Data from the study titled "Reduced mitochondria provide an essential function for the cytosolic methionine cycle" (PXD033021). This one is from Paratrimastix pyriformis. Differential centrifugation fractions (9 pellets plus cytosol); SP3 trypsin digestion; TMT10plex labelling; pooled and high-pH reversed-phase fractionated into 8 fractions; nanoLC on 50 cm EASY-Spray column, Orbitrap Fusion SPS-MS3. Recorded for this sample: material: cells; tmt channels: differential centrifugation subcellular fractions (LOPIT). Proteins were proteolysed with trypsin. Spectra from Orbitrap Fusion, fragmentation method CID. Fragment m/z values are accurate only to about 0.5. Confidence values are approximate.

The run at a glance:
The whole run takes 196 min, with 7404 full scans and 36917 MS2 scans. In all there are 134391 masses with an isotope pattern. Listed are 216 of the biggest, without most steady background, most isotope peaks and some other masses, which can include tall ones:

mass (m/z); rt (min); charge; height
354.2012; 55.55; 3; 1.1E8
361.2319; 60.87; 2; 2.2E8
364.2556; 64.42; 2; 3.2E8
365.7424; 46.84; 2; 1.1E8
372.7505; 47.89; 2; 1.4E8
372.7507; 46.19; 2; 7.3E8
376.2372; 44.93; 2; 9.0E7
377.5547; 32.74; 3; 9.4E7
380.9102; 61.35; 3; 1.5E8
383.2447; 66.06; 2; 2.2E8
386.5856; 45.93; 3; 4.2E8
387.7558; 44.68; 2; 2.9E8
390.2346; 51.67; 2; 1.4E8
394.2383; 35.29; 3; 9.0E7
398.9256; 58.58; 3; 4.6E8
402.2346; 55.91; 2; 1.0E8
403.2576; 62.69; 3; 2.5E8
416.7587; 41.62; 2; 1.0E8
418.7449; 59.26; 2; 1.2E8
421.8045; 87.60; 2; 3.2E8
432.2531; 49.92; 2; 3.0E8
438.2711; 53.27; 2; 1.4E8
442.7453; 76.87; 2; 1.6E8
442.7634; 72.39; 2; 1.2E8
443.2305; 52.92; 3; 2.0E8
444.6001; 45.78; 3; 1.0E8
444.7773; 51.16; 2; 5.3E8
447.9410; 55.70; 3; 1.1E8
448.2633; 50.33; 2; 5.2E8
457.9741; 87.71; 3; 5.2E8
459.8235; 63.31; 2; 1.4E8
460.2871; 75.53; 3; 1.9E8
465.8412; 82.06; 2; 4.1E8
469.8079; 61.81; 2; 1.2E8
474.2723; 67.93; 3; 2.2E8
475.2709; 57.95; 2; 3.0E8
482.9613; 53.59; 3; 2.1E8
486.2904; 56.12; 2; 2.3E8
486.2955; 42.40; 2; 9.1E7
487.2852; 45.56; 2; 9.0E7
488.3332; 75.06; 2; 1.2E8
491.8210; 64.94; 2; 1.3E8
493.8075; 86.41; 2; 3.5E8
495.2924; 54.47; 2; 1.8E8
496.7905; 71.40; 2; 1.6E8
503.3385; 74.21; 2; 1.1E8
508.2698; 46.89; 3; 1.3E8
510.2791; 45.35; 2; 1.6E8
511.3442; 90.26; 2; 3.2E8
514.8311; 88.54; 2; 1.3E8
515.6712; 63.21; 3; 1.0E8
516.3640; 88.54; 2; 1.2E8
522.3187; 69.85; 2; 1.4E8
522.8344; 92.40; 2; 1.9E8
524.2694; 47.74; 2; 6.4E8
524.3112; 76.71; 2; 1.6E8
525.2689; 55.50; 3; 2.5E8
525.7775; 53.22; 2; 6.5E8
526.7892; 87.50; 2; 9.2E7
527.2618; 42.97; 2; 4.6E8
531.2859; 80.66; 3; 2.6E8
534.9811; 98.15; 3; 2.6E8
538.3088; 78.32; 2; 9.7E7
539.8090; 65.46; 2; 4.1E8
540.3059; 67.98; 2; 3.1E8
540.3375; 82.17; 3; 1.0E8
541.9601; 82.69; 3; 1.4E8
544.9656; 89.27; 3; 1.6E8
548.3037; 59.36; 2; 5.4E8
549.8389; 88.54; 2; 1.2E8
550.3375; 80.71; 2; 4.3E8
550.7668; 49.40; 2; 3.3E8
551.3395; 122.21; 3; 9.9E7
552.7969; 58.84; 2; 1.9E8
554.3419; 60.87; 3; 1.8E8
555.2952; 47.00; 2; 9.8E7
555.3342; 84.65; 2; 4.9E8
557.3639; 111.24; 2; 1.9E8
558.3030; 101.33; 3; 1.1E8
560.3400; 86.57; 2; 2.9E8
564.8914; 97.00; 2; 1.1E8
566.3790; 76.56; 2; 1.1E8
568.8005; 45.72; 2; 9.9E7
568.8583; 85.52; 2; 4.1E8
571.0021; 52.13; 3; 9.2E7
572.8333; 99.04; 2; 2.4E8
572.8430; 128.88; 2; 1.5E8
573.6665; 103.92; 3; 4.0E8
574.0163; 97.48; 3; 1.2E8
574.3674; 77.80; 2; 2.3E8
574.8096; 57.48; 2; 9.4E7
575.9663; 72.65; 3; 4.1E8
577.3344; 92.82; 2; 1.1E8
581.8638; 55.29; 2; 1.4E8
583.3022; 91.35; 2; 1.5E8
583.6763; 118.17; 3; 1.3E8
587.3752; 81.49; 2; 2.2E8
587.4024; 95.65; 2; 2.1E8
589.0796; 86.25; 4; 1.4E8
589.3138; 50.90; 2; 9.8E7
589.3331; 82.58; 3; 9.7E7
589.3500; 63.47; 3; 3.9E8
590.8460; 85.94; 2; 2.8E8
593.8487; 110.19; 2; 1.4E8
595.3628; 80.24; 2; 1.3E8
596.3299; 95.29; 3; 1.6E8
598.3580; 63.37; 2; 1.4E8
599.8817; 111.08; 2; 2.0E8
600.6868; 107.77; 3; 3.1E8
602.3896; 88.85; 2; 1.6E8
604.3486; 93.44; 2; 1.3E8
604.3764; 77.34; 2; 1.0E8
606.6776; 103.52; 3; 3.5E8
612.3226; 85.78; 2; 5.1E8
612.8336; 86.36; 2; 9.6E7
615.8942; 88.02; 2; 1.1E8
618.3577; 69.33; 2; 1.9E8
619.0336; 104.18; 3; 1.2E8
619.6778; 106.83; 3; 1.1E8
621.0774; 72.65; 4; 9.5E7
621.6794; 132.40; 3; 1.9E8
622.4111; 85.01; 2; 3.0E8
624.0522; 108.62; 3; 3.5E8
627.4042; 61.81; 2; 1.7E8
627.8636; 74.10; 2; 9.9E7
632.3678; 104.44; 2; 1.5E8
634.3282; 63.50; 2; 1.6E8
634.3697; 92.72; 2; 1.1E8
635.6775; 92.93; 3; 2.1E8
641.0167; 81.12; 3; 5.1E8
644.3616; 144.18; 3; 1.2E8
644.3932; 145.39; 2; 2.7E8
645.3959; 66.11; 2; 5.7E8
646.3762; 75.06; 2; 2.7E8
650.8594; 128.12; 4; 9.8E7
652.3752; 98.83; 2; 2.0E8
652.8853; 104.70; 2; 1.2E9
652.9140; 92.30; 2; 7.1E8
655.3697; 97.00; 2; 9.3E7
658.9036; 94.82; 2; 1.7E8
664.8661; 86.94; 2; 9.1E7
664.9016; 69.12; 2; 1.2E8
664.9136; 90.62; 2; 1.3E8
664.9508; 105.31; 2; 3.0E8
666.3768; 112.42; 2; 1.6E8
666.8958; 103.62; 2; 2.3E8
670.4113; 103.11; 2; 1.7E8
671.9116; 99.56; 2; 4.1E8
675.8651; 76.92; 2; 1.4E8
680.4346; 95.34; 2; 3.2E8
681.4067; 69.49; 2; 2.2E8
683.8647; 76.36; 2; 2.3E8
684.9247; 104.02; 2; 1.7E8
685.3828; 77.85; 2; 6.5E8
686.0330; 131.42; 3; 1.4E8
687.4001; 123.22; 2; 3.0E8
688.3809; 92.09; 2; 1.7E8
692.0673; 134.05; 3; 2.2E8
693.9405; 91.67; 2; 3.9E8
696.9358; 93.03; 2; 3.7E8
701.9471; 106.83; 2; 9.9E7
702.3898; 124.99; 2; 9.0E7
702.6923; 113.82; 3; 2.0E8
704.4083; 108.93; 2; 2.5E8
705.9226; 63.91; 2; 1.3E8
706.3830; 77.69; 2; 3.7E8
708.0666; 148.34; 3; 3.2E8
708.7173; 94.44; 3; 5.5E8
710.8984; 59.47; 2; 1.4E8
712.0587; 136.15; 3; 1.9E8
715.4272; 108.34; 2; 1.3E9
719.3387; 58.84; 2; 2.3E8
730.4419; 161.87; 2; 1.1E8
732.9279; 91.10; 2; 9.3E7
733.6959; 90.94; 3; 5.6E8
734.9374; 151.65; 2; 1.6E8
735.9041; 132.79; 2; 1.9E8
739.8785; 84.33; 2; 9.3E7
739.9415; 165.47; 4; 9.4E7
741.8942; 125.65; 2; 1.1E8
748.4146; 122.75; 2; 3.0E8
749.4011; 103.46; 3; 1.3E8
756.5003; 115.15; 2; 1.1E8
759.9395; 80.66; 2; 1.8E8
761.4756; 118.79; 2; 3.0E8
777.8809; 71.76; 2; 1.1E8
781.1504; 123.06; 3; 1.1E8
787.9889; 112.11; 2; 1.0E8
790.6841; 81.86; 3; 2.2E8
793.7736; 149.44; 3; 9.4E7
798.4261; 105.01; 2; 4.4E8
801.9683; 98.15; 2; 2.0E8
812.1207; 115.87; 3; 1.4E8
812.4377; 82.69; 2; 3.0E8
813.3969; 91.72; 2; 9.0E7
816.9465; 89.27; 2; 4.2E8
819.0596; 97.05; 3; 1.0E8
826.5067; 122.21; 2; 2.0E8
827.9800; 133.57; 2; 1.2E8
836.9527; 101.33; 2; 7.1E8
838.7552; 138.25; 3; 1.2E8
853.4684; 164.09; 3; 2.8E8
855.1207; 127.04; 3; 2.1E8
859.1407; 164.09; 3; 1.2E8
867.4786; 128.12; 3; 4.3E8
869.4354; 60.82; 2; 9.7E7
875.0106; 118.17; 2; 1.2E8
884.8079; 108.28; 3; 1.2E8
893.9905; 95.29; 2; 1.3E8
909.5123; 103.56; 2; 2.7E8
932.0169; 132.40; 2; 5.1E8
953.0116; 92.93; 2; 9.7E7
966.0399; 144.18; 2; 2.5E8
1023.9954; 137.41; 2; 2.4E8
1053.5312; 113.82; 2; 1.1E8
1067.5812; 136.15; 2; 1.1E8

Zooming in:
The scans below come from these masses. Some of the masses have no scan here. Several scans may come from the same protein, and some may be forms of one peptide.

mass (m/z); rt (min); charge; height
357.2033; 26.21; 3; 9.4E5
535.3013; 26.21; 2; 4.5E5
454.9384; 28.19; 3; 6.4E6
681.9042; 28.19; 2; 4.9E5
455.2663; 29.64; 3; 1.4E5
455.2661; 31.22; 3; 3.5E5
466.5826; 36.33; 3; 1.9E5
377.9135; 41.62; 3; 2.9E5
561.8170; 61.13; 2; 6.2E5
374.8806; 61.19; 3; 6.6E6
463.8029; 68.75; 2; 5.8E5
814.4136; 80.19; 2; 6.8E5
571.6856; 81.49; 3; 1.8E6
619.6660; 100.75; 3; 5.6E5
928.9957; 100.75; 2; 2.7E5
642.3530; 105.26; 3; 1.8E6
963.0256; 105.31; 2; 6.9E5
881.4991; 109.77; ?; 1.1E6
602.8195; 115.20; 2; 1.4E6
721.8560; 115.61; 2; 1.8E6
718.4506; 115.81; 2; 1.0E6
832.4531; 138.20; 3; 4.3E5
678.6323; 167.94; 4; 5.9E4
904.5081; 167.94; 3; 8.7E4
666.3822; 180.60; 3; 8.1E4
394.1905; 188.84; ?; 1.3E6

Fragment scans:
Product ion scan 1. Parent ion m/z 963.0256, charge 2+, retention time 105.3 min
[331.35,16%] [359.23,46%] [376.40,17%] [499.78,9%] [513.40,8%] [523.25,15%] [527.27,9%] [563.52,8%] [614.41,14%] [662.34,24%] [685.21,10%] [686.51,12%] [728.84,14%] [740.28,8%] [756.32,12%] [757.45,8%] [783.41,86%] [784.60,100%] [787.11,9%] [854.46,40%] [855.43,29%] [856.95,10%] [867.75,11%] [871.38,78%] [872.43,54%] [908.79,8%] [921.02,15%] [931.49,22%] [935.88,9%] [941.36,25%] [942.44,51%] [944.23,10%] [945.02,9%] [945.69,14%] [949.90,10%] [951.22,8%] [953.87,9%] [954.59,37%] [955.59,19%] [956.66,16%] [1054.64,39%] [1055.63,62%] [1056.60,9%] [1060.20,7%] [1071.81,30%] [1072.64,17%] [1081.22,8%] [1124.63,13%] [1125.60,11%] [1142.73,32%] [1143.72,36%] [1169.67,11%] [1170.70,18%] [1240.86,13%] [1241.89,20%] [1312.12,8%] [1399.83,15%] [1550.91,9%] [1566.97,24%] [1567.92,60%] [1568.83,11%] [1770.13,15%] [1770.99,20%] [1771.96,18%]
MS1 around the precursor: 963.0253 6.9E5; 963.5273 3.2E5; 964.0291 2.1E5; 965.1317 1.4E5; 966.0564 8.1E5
Call: [+229.1629]-EPASAADVTAPYFK[+229.1629] (prob. 0.99)
Peak annotations:
* 331.35 = a1
* 359.23 = b1
* 376.40 = y1
* 523.25 = y2
* 527.27 = b3
* 614.41 = b4
* 685.21 = b5
* 686.51 = y3
* 756.32 = b6
* 783.41 = y4
* 854.46 = y5
* 871.38 = b7
* 872.43 = b7 isotope
* 953.87 = parent-H2O++
* 1054.64 = y7
* 1071.81 = b9
* 1072.64 = b9 isotope
* 1124.63 = b10-H2O
* 1125.60 = b10-H2O isotope
* 1142.73 = b10
* 1169.67 = y8
* 1240.86 = y9
* 1566.97 = y13

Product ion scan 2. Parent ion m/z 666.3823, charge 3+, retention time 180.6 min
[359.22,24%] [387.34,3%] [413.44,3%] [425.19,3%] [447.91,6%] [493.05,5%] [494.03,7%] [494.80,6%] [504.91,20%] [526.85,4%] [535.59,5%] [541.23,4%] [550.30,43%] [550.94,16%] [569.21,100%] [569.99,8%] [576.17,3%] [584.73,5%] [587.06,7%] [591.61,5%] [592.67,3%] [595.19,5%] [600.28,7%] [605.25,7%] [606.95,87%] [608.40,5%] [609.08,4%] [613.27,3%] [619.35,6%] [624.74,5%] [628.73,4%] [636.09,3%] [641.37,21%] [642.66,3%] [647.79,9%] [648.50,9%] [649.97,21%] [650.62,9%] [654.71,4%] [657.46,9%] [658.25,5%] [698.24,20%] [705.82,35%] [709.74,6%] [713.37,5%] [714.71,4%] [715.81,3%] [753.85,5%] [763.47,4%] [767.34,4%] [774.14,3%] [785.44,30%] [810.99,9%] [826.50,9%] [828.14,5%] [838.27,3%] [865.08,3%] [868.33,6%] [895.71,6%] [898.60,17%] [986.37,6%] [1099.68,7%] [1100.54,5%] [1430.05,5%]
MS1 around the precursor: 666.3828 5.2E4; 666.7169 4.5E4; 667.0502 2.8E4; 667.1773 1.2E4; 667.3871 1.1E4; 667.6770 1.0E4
Call: [+229.1629]-ALDALLC[+57.0215]ILSEPLPSR (prob. 0.99)
Peak annotations:
* 359.22 = y3
* 550.30 = b8++
* 569.21 = y5
* 600.28 = b4
* 606.95 = b9++
* 641.37 = b10-H2O++
* 650.62 = b10++
* 698.24 = y6
* 705.82 = b11-H2O++
* 713.37 = b5
* 763.47 = b12++
* 767.34 = y7-H2O
* 785.44 = y7
* 810.99 = b13-H2O++
* 826.50 = b6
* 898.60 = y8
* 1099.68 = b8
* 1100.54 = b8 isotope

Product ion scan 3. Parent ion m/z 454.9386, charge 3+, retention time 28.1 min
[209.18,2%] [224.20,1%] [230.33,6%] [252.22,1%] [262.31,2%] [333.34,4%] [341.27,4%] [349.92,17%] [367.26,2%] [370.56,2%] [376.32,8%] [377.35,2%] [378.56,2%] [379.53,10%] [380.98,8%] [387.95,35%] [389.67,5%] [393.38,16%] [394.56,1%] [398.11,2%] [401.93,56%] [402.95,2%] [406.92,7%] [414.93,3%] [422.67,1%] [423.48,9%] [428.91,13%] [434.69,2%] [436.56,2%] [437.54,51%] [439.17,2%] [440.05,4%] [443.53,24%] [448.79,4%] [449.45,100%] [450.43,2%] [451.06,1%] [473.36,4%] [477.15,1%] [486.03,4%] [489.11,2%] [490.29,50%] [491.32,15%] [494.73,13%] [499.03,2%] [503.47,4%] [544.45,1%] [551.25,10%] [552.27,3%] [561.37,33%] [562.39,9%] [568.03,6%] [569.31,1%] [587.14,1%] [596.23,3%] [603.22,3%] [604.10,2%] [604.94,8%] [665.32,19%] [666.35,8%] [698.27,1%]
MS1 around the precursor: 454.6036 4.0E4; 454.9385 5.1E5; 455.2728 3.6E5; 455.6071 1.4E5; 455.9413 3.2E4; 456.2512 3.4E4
Call: [+229.1629]-HAINHANK[+229.1629] (prob. 0.99)
Peak annotations:
* 349.92 = y4++
* 367.26 = b1
* 376.32 = y1
* 377.35 = y1 isotope
* 401.93 = b5++
* 406.92 = y5++
* 437.54 = b6++
* 490.29 = y2
* 491.32 = y2 isotope
* 494.73 = b7++
* 551.25 = b3
* 552.27 = b3 isotope
* 561.37 = y3
* 562.39 = y3 isotope
* 665.32 = b4
* 666.35 = b4 isotope

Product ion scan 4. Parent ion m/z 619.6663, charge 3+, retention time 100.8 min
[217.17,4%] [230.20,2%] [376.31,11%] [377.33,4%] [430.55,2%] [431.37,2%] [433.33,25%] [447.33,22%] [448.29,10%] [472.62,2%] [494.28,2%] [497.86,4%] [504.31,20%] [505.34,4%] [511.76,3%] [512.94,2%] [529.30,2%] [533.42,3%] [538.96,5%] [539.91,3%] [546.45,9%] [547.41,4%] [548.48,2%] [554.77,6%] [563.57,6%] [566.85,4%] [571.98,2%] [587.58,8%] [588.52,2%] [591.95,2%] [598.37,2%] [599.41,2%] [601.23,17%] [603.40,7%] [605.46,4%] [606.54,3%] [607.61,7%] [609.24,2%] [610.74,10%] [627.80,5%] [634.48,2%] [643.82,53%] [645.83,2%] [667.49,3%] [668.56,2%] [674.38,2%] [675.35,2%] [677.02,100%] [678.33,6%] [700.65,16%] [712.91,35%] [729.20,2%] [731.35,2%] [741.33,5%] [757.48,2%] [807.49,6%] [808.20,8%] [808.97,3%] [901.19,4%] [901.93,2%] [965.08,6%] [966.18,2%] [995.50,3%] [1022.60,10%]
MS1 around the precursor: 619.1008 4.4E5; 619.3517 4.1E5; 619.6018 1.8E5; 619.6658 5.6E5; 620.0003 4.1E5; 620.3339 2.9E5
Call: [+229.1629]-LTGDYDTMQVAGK[+229.1629] (prob. 0.90)
Peak annotations:
* 376.31 = y1
* 433.33 = y2
* 504.31 = y3
* 505.34 = y3 isotope
* 603.40 = y4
* 627.80 = b9++
* 677.02 = b10++
* 712.91 = b11++
* 741.33 = b12++
* 995.50 = b7

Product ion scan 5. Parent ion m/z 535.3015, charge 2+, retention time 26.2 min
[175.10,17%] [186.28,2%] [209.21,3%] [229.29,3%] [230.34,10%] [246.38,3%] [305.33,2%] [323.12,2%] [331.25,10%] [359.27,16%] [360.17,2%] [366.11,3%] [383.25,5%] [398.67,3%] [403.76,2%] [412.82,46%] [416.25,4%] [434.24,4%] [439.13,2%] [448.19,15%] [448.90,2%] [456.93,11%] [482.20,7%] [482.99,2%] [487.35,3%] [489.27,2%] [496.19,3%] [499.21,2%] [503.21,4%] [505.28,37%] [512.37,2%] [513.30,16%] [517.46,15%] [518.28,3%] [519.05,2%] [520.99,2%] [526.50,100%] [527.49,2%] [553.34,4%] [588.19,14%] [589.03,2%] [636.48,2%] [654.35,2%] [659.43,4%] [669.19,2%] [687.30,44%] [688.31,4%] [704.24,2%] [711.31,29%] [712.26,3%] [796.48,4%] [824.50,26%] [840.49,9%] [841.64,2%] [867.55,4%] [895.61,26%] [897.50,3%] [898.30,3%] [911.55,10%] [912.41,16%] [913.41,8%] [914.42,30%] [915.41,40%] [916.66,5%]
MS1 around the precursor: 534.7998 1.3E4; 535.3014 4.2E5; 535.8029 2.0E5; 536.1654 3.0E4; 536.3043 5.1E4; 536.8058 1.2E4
Call: [+229.1629]-EGTAVHAR (prob. 0.99)
Peak annotations:
* 175.10 = y1
* 229.29 = y2-NH3
* 331.25 = a1
* 359.27 = b1
* 360.17 = b1 isotope
* 366.11 = y3-NH3
* 383.25 = y3
* 412.82 = b6++
* 416.25 = b2
* 448.19 = b7++
* 482.20 = y4
* 489.27 = a3
* 499.21 = b3-H2O
* 517.46 = b3
* 518.28 = b3 isotope
* 526.50 = parent-H2O++
* 553.34 = y5
* 588.19 = b4
* 589.03 = b4 isotope
* 659.43 = a5
* 687.30 = b5
* 688.31 = b5 isotope
* 711.31 = y7
* 712.26 = y7 isotope
* 796.48 = a6
* 824.50 = b6
* 867.55 = a7
* 895.61 = b7

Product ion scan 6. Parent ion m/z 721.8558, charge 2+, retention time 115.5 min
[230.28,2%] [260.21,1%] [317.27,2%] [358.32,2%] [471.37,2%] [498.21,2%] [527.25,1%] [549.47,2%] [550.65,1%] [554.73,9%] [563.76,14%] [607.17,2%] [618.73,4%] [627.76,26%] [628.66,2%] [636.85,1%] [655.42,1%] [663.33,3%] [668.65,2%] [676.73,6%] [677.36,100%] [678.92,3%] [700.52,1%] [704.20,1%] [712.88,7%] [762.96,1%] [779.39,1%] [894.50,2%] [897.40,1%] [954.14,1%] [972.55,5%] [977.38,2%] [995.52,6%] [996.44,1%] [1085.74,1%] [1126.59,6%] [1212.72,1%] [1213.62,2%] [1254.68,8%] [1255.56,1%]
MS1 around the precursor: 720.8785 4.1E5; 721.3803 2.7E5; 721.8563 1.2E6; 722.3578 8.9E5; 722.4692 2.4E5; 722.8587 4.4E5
Call: [+229.1629]-LTGDYDTMQVA (prob. 0.90)
Peak annotations:
* 317.27 = y3
* 712.88 = parent-H2O++
* 894.50 = b6
* 995.52 = b7
* 996.44 = b7 isotope
* 1126.59 = b8
* 1254.68 = b9
* 1255.56 = b9 isotope

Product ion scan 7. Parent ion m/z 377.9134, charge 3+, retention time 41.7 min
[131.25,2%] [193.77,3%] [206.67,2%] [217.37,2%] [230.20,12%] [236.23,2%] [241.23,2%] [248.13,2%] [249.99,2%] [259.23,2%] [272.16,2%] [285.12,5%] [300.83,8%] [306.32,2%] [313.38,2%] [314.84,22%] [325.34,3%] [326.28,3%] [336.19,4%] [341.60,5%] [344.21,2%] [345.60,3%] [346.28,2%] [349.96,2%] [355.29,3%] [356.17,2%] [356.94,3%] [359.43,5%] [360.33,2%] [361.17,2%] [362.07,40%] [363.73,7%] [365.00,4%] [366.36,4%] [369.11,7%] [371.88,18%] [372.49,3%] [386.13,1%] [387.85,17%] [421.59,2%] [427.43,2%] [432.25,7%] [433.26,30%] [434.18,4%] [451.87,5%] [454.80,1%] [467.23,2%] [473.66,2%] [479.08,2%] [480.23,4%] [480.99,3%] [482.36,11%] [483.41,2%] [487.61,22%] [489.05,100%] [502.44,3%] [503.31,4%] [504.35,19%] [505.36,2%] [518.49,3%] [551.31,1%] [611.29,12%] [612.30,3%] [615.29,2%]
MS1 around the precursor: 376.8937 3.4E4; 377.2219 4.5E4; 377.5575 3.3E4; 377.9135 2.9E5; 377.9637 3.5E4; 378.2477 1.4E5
Call: not identified

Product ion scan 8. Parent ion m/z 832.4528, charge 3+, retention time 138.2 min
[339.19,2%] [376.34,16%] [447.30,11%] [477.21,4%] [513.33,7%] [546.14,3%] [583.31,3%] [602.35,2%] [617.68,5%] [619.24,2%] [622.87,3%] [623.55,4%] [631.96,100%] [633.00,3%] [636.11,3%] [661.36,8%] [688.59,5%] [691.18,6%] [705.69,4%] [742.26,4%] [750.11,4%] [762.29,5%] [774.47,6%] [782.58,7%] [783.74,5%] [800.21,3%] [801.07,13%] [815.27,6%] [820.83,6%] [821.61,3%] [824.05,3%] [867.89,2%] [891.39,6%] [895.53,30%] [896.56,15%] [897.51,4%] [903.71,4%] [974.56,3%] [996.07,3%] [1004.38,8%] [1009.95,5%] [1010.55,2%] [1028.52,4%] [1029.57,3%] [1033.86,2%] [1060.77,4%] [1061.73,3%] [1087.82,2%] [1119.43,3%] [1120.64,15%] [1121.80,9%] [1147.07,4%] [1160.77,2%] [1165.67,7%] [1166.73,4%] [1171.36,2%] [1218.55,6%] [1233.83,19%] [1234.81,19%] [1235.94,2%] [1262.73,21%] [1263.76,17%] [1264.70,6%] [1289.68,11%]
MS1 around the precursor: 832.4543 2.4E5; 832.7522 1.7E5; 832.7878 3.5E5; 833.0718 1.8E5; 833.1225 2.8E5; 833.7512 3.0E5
Call: [+229.1629]-FELYLPQIPPYYNDHK[+229.1629] (prob. 0.99)
Peak annotations:
* 376.34 = y1
* 513.33 = y2
* 631.96 = y8++
* 688.59 = y9++
* 782.58 = b4
* 801.07 = y11++
* 895.53 = b5
* 896.56 = b5 isotope
* 1120.64 = b7
* 1121.80 = b7 isotope
* 1165.67 = y7
* 1166.73 = y7 isotope
* 1233.83 = b8
* 1262.73 = y8
* 1263.76 = y8 isotope

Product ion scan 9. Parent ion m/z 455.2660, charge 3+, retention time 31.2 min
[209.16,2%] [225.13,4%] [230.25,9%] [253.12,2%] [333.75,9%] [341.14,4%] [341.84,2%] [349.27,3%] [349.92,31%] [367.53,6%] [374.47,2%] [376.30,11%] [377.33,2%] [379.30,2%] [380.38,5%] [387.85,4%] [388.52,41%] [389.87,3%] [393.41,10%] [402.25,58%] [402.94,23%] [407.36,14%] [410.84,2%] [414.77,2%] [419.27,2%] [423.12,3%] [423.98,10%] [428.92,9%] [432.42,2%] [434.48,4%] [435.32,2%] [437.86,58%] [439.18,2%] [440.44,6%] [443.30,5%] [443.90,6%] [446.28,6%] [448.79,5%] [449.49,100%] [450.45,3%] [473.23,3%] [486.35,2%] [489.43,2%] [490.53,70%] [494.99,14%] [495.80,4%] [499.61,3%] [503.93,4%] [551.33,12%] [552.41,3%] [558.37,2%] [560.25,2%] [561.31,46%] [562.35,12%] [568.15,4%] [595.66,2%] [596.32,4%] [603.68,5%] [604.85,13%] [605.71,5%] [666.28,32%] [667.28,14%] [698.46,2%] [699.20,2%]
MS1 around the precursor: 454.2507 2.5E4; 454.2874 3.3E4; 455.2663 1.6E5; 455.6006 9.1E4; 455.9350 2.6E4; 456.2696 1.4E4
Against scan 3, this peptide measures about 0.98 Da heavier. Recurring here: scan 3's b5++, b6++, b7++, y1, y2, y3, y4++ and y5++.
Call: [+229.1629]-HAIN[+0.9840]HANK[+229.1629] (prob. 0.80); anything else (prob. 0.20)
Peak annotations:
* 333.75 = b4++
* 349.92 = y4++
* 376.30 = y1
* 377.33 = y1 isotope
* 393.41 = b5-H2O++
* 402.25 = b5++
* 407.36 = y5++
* 428.92 = b6-H2O++
* 437.86 = b6++
* 449.49 = parent-H2O+++
* 490.53 = y2
* 494.99 = b7++
* 551.33 = b3
* 552.41 = b3 isotope
* 561.31 = y3
* 562.35 = y3 isotope
* 666.28 = b4
* 667.28 = b4 isotope

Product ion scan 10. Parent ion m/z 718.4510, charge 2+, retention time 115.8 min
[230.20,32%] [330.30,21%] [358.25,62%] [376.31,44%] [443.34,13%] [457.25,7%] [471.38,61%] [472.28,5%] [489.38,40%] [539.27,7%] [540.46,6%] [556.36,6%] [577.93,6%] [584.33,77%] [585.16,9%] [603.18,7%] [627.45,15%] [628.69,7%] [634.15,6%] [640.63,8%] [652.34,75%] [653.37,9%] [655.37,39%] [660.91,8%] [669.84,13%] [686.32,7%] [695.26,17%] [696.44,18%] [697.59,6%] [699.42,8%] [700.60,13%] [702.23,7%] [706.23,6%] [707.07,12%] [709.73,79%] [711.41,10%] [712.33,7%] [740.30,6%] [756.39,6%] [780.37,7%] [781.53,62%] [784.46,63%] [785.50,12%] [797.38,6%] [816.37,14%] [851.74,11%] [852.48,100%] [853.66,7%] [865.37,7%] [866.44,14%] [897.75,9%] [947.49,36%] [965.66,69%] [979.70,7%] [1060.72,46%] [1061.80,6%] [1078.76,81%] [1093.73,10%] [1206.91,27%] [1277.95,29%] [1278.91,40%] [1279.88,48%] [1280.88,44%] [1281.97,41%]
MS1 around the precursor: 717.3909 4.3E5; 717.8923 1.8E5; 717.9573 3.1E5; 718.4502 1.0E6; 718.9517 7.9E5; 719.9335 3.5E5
Call: [+229.1629]-QLLAEYLK[+229.1629] (prob. 0.99)
Peak annotations:
* 330.30 = a1
* 358.25 = b1
* 376.31 = y1
* 443.34 = a2
* 471.38 = b2
* 489.38 = y2
* 556.36 = a3
* 584.33 = b3
* 585.16 = b3 isotope
* 627.45 = a4
* 652.34 = y3
* 653.37 = y3 isotope
* 655.37 = b4
* 709.73 = parent-H2O++
* 781.53 = y4
* 784.46 = b5
* 785.50 = b5 isotope
* 852.48 = y5
* 853.66 = y5 isotope
* 947.49 = b6
* 965.66 = y6
* 1060.72 = b7
* 1061.80 = b7 isotope
* 1078.76 = y7

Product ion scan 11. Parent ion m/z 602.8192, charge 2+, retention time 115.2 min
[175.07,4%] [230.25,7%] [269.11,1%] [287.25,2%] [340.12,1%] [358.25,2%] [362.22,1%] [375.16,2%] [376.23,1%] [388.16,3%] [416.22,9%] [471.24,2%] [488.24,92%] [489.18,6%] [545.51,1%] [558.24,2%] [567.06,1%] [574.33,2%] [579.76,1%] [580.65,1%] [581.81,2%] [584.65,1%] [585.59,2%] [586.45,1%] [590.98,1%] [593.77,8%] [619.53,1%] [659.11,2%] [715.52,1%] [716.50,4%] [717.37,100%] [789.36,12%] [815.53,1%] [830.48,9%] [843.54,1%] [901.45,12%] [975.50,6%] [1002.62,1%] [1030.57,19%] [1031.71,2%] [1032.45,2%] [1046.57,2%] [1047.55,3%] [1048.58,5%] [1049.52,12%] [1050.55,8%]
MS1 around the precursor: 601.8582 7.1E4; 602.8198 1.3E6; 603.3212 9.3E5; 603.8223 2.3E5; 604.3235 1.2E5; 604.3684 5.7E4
Call: [+229.1629]-WWDLAER (prob. 0.80); anything else (prob. 0.20)
Peak annotations:
* 175.07 = y1
* 287.25 = y2-NH3
* 375.16 = y3
* 388.16 = a1
* 416.22 = b1
* 471.24 = y4-NH3
* 488.24 = y4
* 489.18 = y4 isotope
* 593.77 = parent-H2O++
* 717.37 = b3
* 789.36 = y6
* 830.48 = b4
* 901.45 = b5
* 1030.57 = b6
* 1031.71 = b6 isotope

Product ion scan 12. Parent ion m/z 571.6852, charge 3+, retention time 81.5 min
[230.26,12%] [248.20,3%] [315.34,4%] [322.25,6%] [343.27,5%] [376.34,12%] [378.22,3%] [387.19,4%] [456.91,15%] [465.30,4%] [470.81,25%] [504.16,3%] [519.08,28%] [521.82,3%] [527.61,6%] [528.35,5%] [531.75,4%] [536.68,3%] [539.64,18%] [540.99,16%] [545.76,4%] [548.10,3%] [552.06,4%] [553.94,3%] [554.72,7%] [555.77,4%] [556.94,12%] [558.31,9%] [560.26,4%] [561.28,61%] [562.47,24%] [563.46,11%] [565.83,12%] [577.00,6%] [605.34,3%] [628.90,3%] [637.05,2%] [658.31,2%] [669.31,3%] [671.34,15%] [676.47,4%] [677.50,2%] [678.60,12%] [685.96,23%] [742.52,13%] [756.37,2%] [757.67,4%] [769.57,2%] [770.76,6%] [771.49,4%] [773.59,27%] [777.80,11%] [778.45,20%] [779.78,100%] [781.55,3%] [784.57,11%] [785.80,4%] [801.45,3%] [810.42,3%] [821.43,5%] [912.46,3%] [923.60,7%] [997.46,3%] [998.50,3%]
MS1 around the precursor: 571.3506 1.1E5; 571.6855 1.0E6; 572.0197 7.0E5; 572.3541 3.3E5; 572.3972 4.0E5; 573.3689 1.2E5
Call: [+229.1629]-INTLIRPDGQK[+229.1629] (prob. 0.99)
Peak annotations:
* 343.27 = b1
* 376.34 = y1
* 387.19 = y5++
* 465.30 = y6++
* 470.81 = b6++
* 504.16 = y2
* 521.82 = y7++
* 558.31 = b3
* 561.28 = y3
* 562.47 = y3 isotope
* 565.83 = parent-H2O+++
* 577.00 = b8++
* 605.34 = b9++
* 628.90 = y9++
* 658.31 = y4-H2O
* 669.31 = b10++
* 671.34 = b4
* 676.47 = y4
* 677.50 = y4 isotope
* 685.96 = y10++
* 773.59 = y5
* 784.57 = b5

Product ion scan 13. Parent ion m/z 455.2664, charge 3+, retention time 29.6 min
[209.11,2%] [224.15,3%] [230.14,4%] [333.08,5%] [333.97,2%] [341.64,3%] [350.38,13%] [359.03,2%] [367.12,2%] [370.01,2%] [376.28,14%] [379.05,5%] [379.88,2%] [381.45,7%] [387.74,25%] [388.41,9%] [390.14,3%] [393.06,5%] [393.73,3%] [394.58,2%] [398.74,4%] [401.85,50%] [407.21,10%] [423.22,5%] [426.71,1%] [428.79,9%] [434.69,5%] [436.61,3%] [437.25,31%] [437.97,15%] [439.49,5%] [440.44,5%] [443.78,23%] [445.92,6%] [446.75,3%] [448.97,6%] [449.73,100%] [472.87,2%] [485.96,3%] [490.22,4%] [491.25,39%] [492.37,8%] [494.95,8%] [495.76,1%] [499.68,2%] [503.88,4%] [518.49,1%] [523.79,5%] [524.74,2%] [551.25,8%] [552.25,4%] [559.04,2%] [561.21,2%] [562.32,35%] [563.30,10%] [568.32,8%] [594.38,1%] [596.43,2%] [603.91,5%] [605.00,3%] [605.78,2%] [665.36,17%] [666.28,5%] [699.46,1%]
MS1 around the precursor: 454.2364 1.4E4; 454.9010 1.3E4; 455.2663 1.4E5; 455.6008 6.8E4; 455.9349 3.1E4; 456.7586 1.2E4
Relative to scan 3, this peptide measures about 0.98 Da heavier. Shared peaks include scan 3's b3, b4, b5++, b6++, b7++, y1, y4++ and y5++.
Call: [+229.1629]-HAINHAN[+0.9840]K[+229.1629] (prob. 0.99)
Peak annotations:
* 350.38 = y4++
* 367.12 = b1
* 376.28 = y1
* 401.85 = b5++
* 407.21 = y5++
* 437.25 = b6++
* 491.25 = y2
* 492.37 = y2 isotope
* 494.95 = b7++
* 551.25 = b3
* 552.25 = b3 isotope
* 562.32 = y3
* 563.30 = y3 isotope
* 665.36 = b4
* 666.28 = b4 isotope

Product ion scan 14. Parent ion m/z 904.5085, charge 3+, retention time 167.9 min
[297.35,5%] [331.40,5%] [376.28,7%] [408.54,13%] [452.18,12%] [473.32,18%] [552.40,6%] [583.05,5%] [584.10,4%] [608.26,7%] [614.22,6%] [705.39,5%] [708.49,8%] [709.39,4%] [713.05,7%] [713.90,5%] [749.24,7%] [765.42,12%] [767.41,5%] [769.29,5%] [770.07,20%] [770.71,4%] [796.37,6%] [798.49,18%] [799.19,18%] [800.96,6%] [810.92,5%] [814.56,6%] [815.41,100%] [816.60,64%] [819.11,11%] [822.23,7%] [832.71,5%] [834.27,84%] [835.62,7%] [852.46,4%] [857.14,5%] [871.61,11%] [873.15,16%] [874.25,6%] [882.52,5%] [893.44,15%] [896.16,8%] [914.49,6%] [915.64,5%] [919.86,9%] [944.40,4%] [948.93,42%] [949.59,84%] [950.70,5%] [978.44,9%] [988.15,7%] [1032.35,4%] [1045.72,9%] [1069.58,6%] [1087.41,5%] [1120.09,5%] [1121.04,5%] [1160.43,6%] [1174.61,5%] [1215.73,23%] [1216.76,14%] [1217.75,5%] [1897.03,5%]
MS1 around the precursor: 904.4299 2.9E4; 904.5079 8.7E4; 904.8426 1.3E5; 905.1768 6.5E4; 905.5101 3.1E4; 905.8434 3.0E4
Call: [+229.1629]-ADVVVSAC[+57.0215]ALPILGAMVPGGMPK[+229.1629] (prob. 0.99)
Peak annotations:
* 331.40 = y4++
* 376.28 = y1
* 408.54 = y6++
* 473.32 = y2
* 749.24 = y13++
* 770.07 = b13++
* 798.49 = b14++ or y6-NH3
* 815.41 = y6
* 816.60 = y6 isotope
* 834.27 = b15++
* 871.61 = b7
* 914.49 = y7
* 948.93 = b17++
* 1045.72 = y8
* 1120.09 = b21++
* 1215.73 = b10
* 1216.76 = b10 isotope
* 1897.03 = b17

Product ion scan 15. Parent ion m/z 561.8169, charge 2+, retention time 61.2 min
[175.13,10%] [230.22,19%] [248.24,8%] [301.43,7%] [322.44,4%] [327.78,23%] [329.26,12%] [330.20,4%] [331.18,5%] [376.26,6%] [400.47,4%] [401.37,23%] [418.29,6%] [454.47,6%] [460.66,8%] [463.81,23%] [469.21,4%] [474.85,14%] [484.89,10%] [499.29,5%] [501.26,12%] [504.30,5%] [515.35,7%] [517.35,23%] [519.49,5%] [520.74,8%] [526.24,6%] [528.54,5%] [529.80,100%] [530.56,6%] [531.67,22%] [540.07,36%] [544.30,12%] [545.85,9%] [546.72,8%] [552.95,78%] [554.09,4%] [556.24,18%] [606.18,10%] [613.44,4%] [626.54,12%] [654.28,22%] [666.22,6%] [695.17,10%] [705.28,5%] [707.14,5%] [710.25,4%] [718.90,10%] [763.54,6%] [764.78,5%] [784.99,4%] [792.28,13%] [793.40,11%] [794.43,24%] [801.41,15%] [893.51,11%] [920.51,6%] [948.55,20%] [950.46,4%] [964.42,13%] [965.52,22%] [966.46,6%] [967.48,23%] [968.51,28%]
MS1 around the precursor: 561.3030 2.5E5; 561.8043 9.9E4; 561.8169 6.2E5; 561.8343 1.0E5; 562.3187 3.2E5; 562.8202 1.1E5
Call: [+229.1629]-TSVHFFR (prob. 0.99)
Peak annotations:
* 175.13 = y1
* 327.78 = b4++
* 331.18 = b1
* 418.29 = b2
* 469.21 = y3
* 474.85 = b6++
* 499.29 = b3-H2O
* 517.35 = b3
* 552.95 = parent-H2O++
* 606.18 = y4
* 654.28 = b4
* 705.28 = y5
* 792.28 = y6
* 801.41 = b5
* 920.51 = a6
* 948.55 = b6

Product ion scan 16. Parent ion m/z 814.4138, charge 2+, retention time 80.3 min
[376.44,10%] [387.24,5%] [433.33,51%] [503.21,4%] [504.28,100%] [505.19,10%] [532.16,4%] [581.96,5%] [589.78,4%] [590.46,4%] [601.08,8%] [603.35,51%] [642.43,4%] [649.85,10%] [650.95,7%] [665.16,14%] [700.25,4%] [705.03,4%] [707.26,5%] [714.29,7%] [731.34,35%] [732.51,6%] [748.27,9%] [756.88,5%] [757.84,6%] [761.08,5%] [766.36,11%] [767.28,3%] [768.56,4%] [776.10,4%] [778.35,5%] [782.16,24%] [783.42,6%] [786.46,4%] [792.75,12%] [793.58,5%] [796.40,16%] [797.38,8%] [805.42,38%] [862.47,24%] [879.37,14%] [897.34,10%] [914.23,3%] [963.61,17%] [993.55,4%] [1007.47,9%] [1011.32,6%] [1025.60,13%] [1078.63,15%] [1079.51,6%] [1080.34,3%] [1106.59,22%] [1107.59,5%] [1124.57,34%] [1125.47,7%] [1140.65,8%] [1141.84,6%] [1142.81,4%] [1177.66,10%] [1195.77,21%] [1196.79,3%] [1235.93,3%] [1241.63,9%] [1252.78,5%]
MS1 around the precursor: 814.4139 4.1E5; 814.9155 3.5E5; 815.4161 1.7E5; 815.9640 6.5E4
Relative to scan 4, this peptide measures about 229.16 Da lighter. Recurring here: that scan's y1, y2, y3 and y4. Moved by the same mass: scan 4's b7 to 766.36.
Call: LTGDYDTMQVAGK[+229.1629] (prob. 0.99)
Peak annotations:
* 376.44 = y1
* 387.24 = b4
* 433.33 = y2
* 504.28 = y3
* 505.19 = y3 isotope
* 532.16 = b5-H2O
* 603.35 = y4
* 665.16 = b6
* 731.34 = y5
* 732.51 = y5 isotope
* 748.27 = b7-H2O
* 766.36 = b7
* 767.28 = b7 isotope
* 805.42 = parent-H2O++
* 862.47 = y6
* 879.37 = b8-H2O
* 897.34 = b8
* 963.61 = y7
* 1007.47 = b9-H2O
* 1025.60 = b9
* 1078.63 = y8
* 1079.51 = y8 isotope
* 1106.59 = b10-H2O
* 1124.57 = b10
* 1125.47 = b10 isotope
* 1177.66 = b11-H2O
* 1195.77 = b11
* 1196.79 = b11 isotope
* 1241.63 = y9
* 1252.78 = b12

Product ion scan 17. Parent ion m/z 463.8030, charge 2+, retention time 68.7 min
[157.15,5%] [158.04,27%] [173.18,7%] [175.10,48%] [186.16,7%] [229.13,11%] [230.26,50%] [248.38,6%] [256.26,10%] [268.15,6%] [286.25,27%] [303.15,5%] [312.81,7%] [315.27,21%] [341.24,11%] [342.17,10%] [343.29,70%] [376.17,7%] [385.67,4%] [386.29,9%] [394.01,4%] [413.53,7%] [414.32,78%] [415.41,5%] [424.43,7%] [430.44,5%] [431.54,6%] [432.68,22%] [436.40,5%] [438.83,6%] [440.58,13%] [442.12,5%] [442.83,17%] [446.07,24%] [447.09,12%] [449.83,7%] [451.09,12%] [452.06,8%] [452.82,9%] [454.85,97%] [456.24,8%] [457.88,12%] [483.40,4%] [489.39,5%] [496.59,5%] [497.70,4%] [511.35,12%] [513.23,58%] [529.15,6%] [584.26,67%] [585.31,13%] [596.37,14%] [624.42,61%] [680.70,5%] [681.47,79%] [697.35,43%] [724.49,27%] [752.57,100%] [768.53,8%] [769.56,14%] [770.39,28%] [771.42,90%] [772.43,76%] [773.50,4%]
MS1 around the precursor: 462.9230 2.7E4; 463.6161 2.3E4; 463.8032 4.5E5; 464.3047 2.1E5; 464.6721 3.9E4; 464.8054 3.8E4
Call: [+229.1629]-LAPLGAR (prob. 0.85); anything else (prob. 0.15)
Peak annotations:
* 157.15 = y1-H2O
* 158.04 = y1-NH3
* 175.10 = y1
* 229.13 = y2-NH3
* 286.25 = y3-NH3
* 303.15 = y3
* 315.27 = a1
* 343.29 = b1
* 386.29 = a2
* 414.32 = b2
* 415.41 = b2 isotope
* 454.85 = parent-H2O++
* 483.40 = a3
* 511.35 = b3
* 513.23 = y5
* 584.26 = y6
* 585.31 = y6 isotope
* 624.42 = b4
* 681.47 = b5
* 724.49 = a6
* 752.57 = b6

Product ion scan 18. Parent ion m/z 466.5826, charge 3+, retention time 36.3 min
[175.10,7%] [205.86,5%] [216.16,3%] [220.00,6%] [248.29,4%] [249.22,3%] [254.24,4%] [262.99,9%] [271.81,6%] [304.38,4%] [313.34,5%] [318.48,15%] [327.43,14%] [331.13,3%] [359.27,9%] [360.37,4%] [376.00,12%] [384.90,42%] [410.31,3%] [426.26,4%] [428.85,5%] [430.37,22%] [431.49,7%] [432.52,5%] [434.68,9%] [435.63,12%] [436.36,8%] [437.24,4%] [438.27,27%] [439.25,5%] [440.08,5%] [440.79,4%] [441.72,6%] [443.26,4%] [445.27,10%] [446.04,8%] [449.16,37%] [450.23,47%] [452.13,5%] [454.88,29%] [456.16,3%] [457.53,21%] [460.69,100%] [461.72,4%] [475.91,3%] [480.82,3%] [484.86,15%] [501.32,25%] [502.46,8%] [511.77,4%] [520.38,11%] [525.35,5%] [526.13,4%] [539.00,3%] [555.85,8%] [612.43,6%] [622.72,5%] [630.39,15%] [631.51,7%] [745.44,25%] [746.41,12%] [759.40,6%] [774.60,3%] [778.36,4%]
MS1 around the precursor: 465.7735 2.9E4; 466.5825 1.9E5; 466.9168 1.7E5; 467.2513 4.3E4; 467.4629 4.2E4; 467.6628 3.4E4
Call: no peptide assigned

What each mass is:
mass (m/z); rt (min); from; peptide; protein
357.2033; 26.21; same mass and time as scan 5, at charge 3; [+229.1629]-EGTAVHAR; 60S ribosomal protein L25 (A0ABQ8UET1)
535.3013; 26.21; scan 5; [+229.1629]-EGTAVHAR; 60S ribosomal protein L25 (A0ABQ8UET1)
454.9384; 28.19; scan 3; [+229.1629]-HAINHANK[+229.1629]; 60S ribosomal protein L25 (A0ABQ8UET1)
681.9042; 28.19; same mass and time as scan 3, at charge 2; [+229.1629]-HAINHANK[+229.1629]; 60S ribosomal protein L25 (A0ABQ8UET1)
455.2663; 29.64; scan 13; [+229.1629]-HAINHAN[+0.9840]K[+229.1629]; 60S ribosomal protein L25 (A0ABQ8UET1)
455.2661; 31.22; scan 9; [+229.1629]-HAIN[+0.9840]HANK[+229.1629] (uncertain); 60S ribosomal protein L25 (A0ABQ8UET1), if the peptide is right
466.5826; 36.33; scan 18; unknown; -
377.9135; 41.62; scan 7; unknown; -
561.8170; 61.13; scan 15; [+229.1629]-TSVHFFR; 60S ribosomal protein L25 (A0ABQ8UET1)
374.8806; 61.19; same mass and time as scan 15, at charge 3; [+229.1629]-TSVHFFR; 60S ribosomal protein L25 (A0ABQ8UET1)
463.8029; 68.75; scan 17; [+229.1629]-LAPLGAR; S-adenosylmethionine-dependent methyltransferase (A0ABQ8UTB0)
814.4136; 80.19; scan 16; LTGDYDTMQVAGK[+229.1629]; 60S ribosomal protein L25 (A0ABQ8UET1)
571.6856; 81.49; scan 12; [+229.1629]-INTLIRPDGQK[+229.1629]; 60S ribosomal protein L25 (A0ABQ8UET1)
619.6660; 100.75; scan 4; [+229.1629]-LTGDYDTMQVAGK[+229.1629]; 60S ribosomal protein L25 (A0ABQ8UET1)
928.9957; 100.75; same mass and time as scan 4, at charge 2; [+229.1629]-LTGDYDTMQVAGK[+229.1629]; 60S ribosomal protein L25 (A0ABQ8UET1)
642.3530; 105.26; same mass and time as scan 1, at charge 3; [+229.1629]-EPASAADVTAPYFK[+229.1629]; S-adenosylmethionine-dependent methyltransferase (A0ABQ8UTB0)
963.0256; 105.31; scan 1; [+229.1629]-EPASAADVTAPYFK[+229.1629]; S-adenosylmethionine-dependent methyltransferase (A0ABQ8UTB0)
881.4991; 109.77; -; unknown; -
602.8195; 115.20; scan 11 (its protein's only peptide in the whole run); [+229.1629]-WWDLAER (uncertain); USP domain-containing protein (A0ABQ8UIY8), if the peptide is right (rests on one peptide)
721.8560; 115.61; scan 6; [+229.1629]-LTGDYDTMQVA; 60S ribosomal protein L25 (A0ABQ8UET1)
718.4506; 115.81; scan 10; [+229.1629]-QLLAEYLK[+229.1629]; FAD-binding protein (A0ABQ8UIF5)
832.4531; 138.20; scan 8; [+229.1629]-FELYLPQIPPYYNDHK[+229.1629]; S-adenosylmethionine-dependent methyltransferase (A0ABQ8UTB0)
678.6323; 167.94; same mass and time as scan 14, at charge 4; [+229.1629]-ADVVVSAC[+57.0215]ALPILGAMVPGGMPK[+229.1629]; FAD-binding protein (A0ABQ8UIF5)
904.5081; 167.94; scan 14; [+229.1629]-ADVVVSAC[+57.0215]ALPILGAMVPGGMPK[+229.1629]; FAD-binding protein (A0ABQ8UIF5)
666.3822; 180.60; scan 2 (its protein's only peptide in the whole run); [+229.1629]-ALDALLC[+57.0215]ILSEPLPSR; Myb-like, SWIRM and MPN domain-containing protein 1 (A0ABQ8UV19) (rests on one peptide)
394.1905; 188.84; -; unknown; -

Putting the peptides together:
- Scans 1, 8 and 17: 3 peptides of S-adenosylmethionine-dependent methyltransferase (PAPYR_994, A0ABQ8UTB0). These scans cover residues 52-67, 264-277 and 614-620 of its 1026 residues.
- Scans 3, 4, 5, 6, 12, 13, 15 and 16: 6 peptides of 60S ribosomal protein L25 (PAPYR_9730, A0ABQ8UET1). These scans cover residues 5-12, 16-22, 37-44, 98-108 and 114-126 of its 130 residues. Scan 9 may belong here too.
- Scans 10 and 14: 2 peptides of FAD-binding protein (PAPYR_5063, A0ABQ8UIF5). These scans cover residues 227-234 and 277-299 of its 552 residues.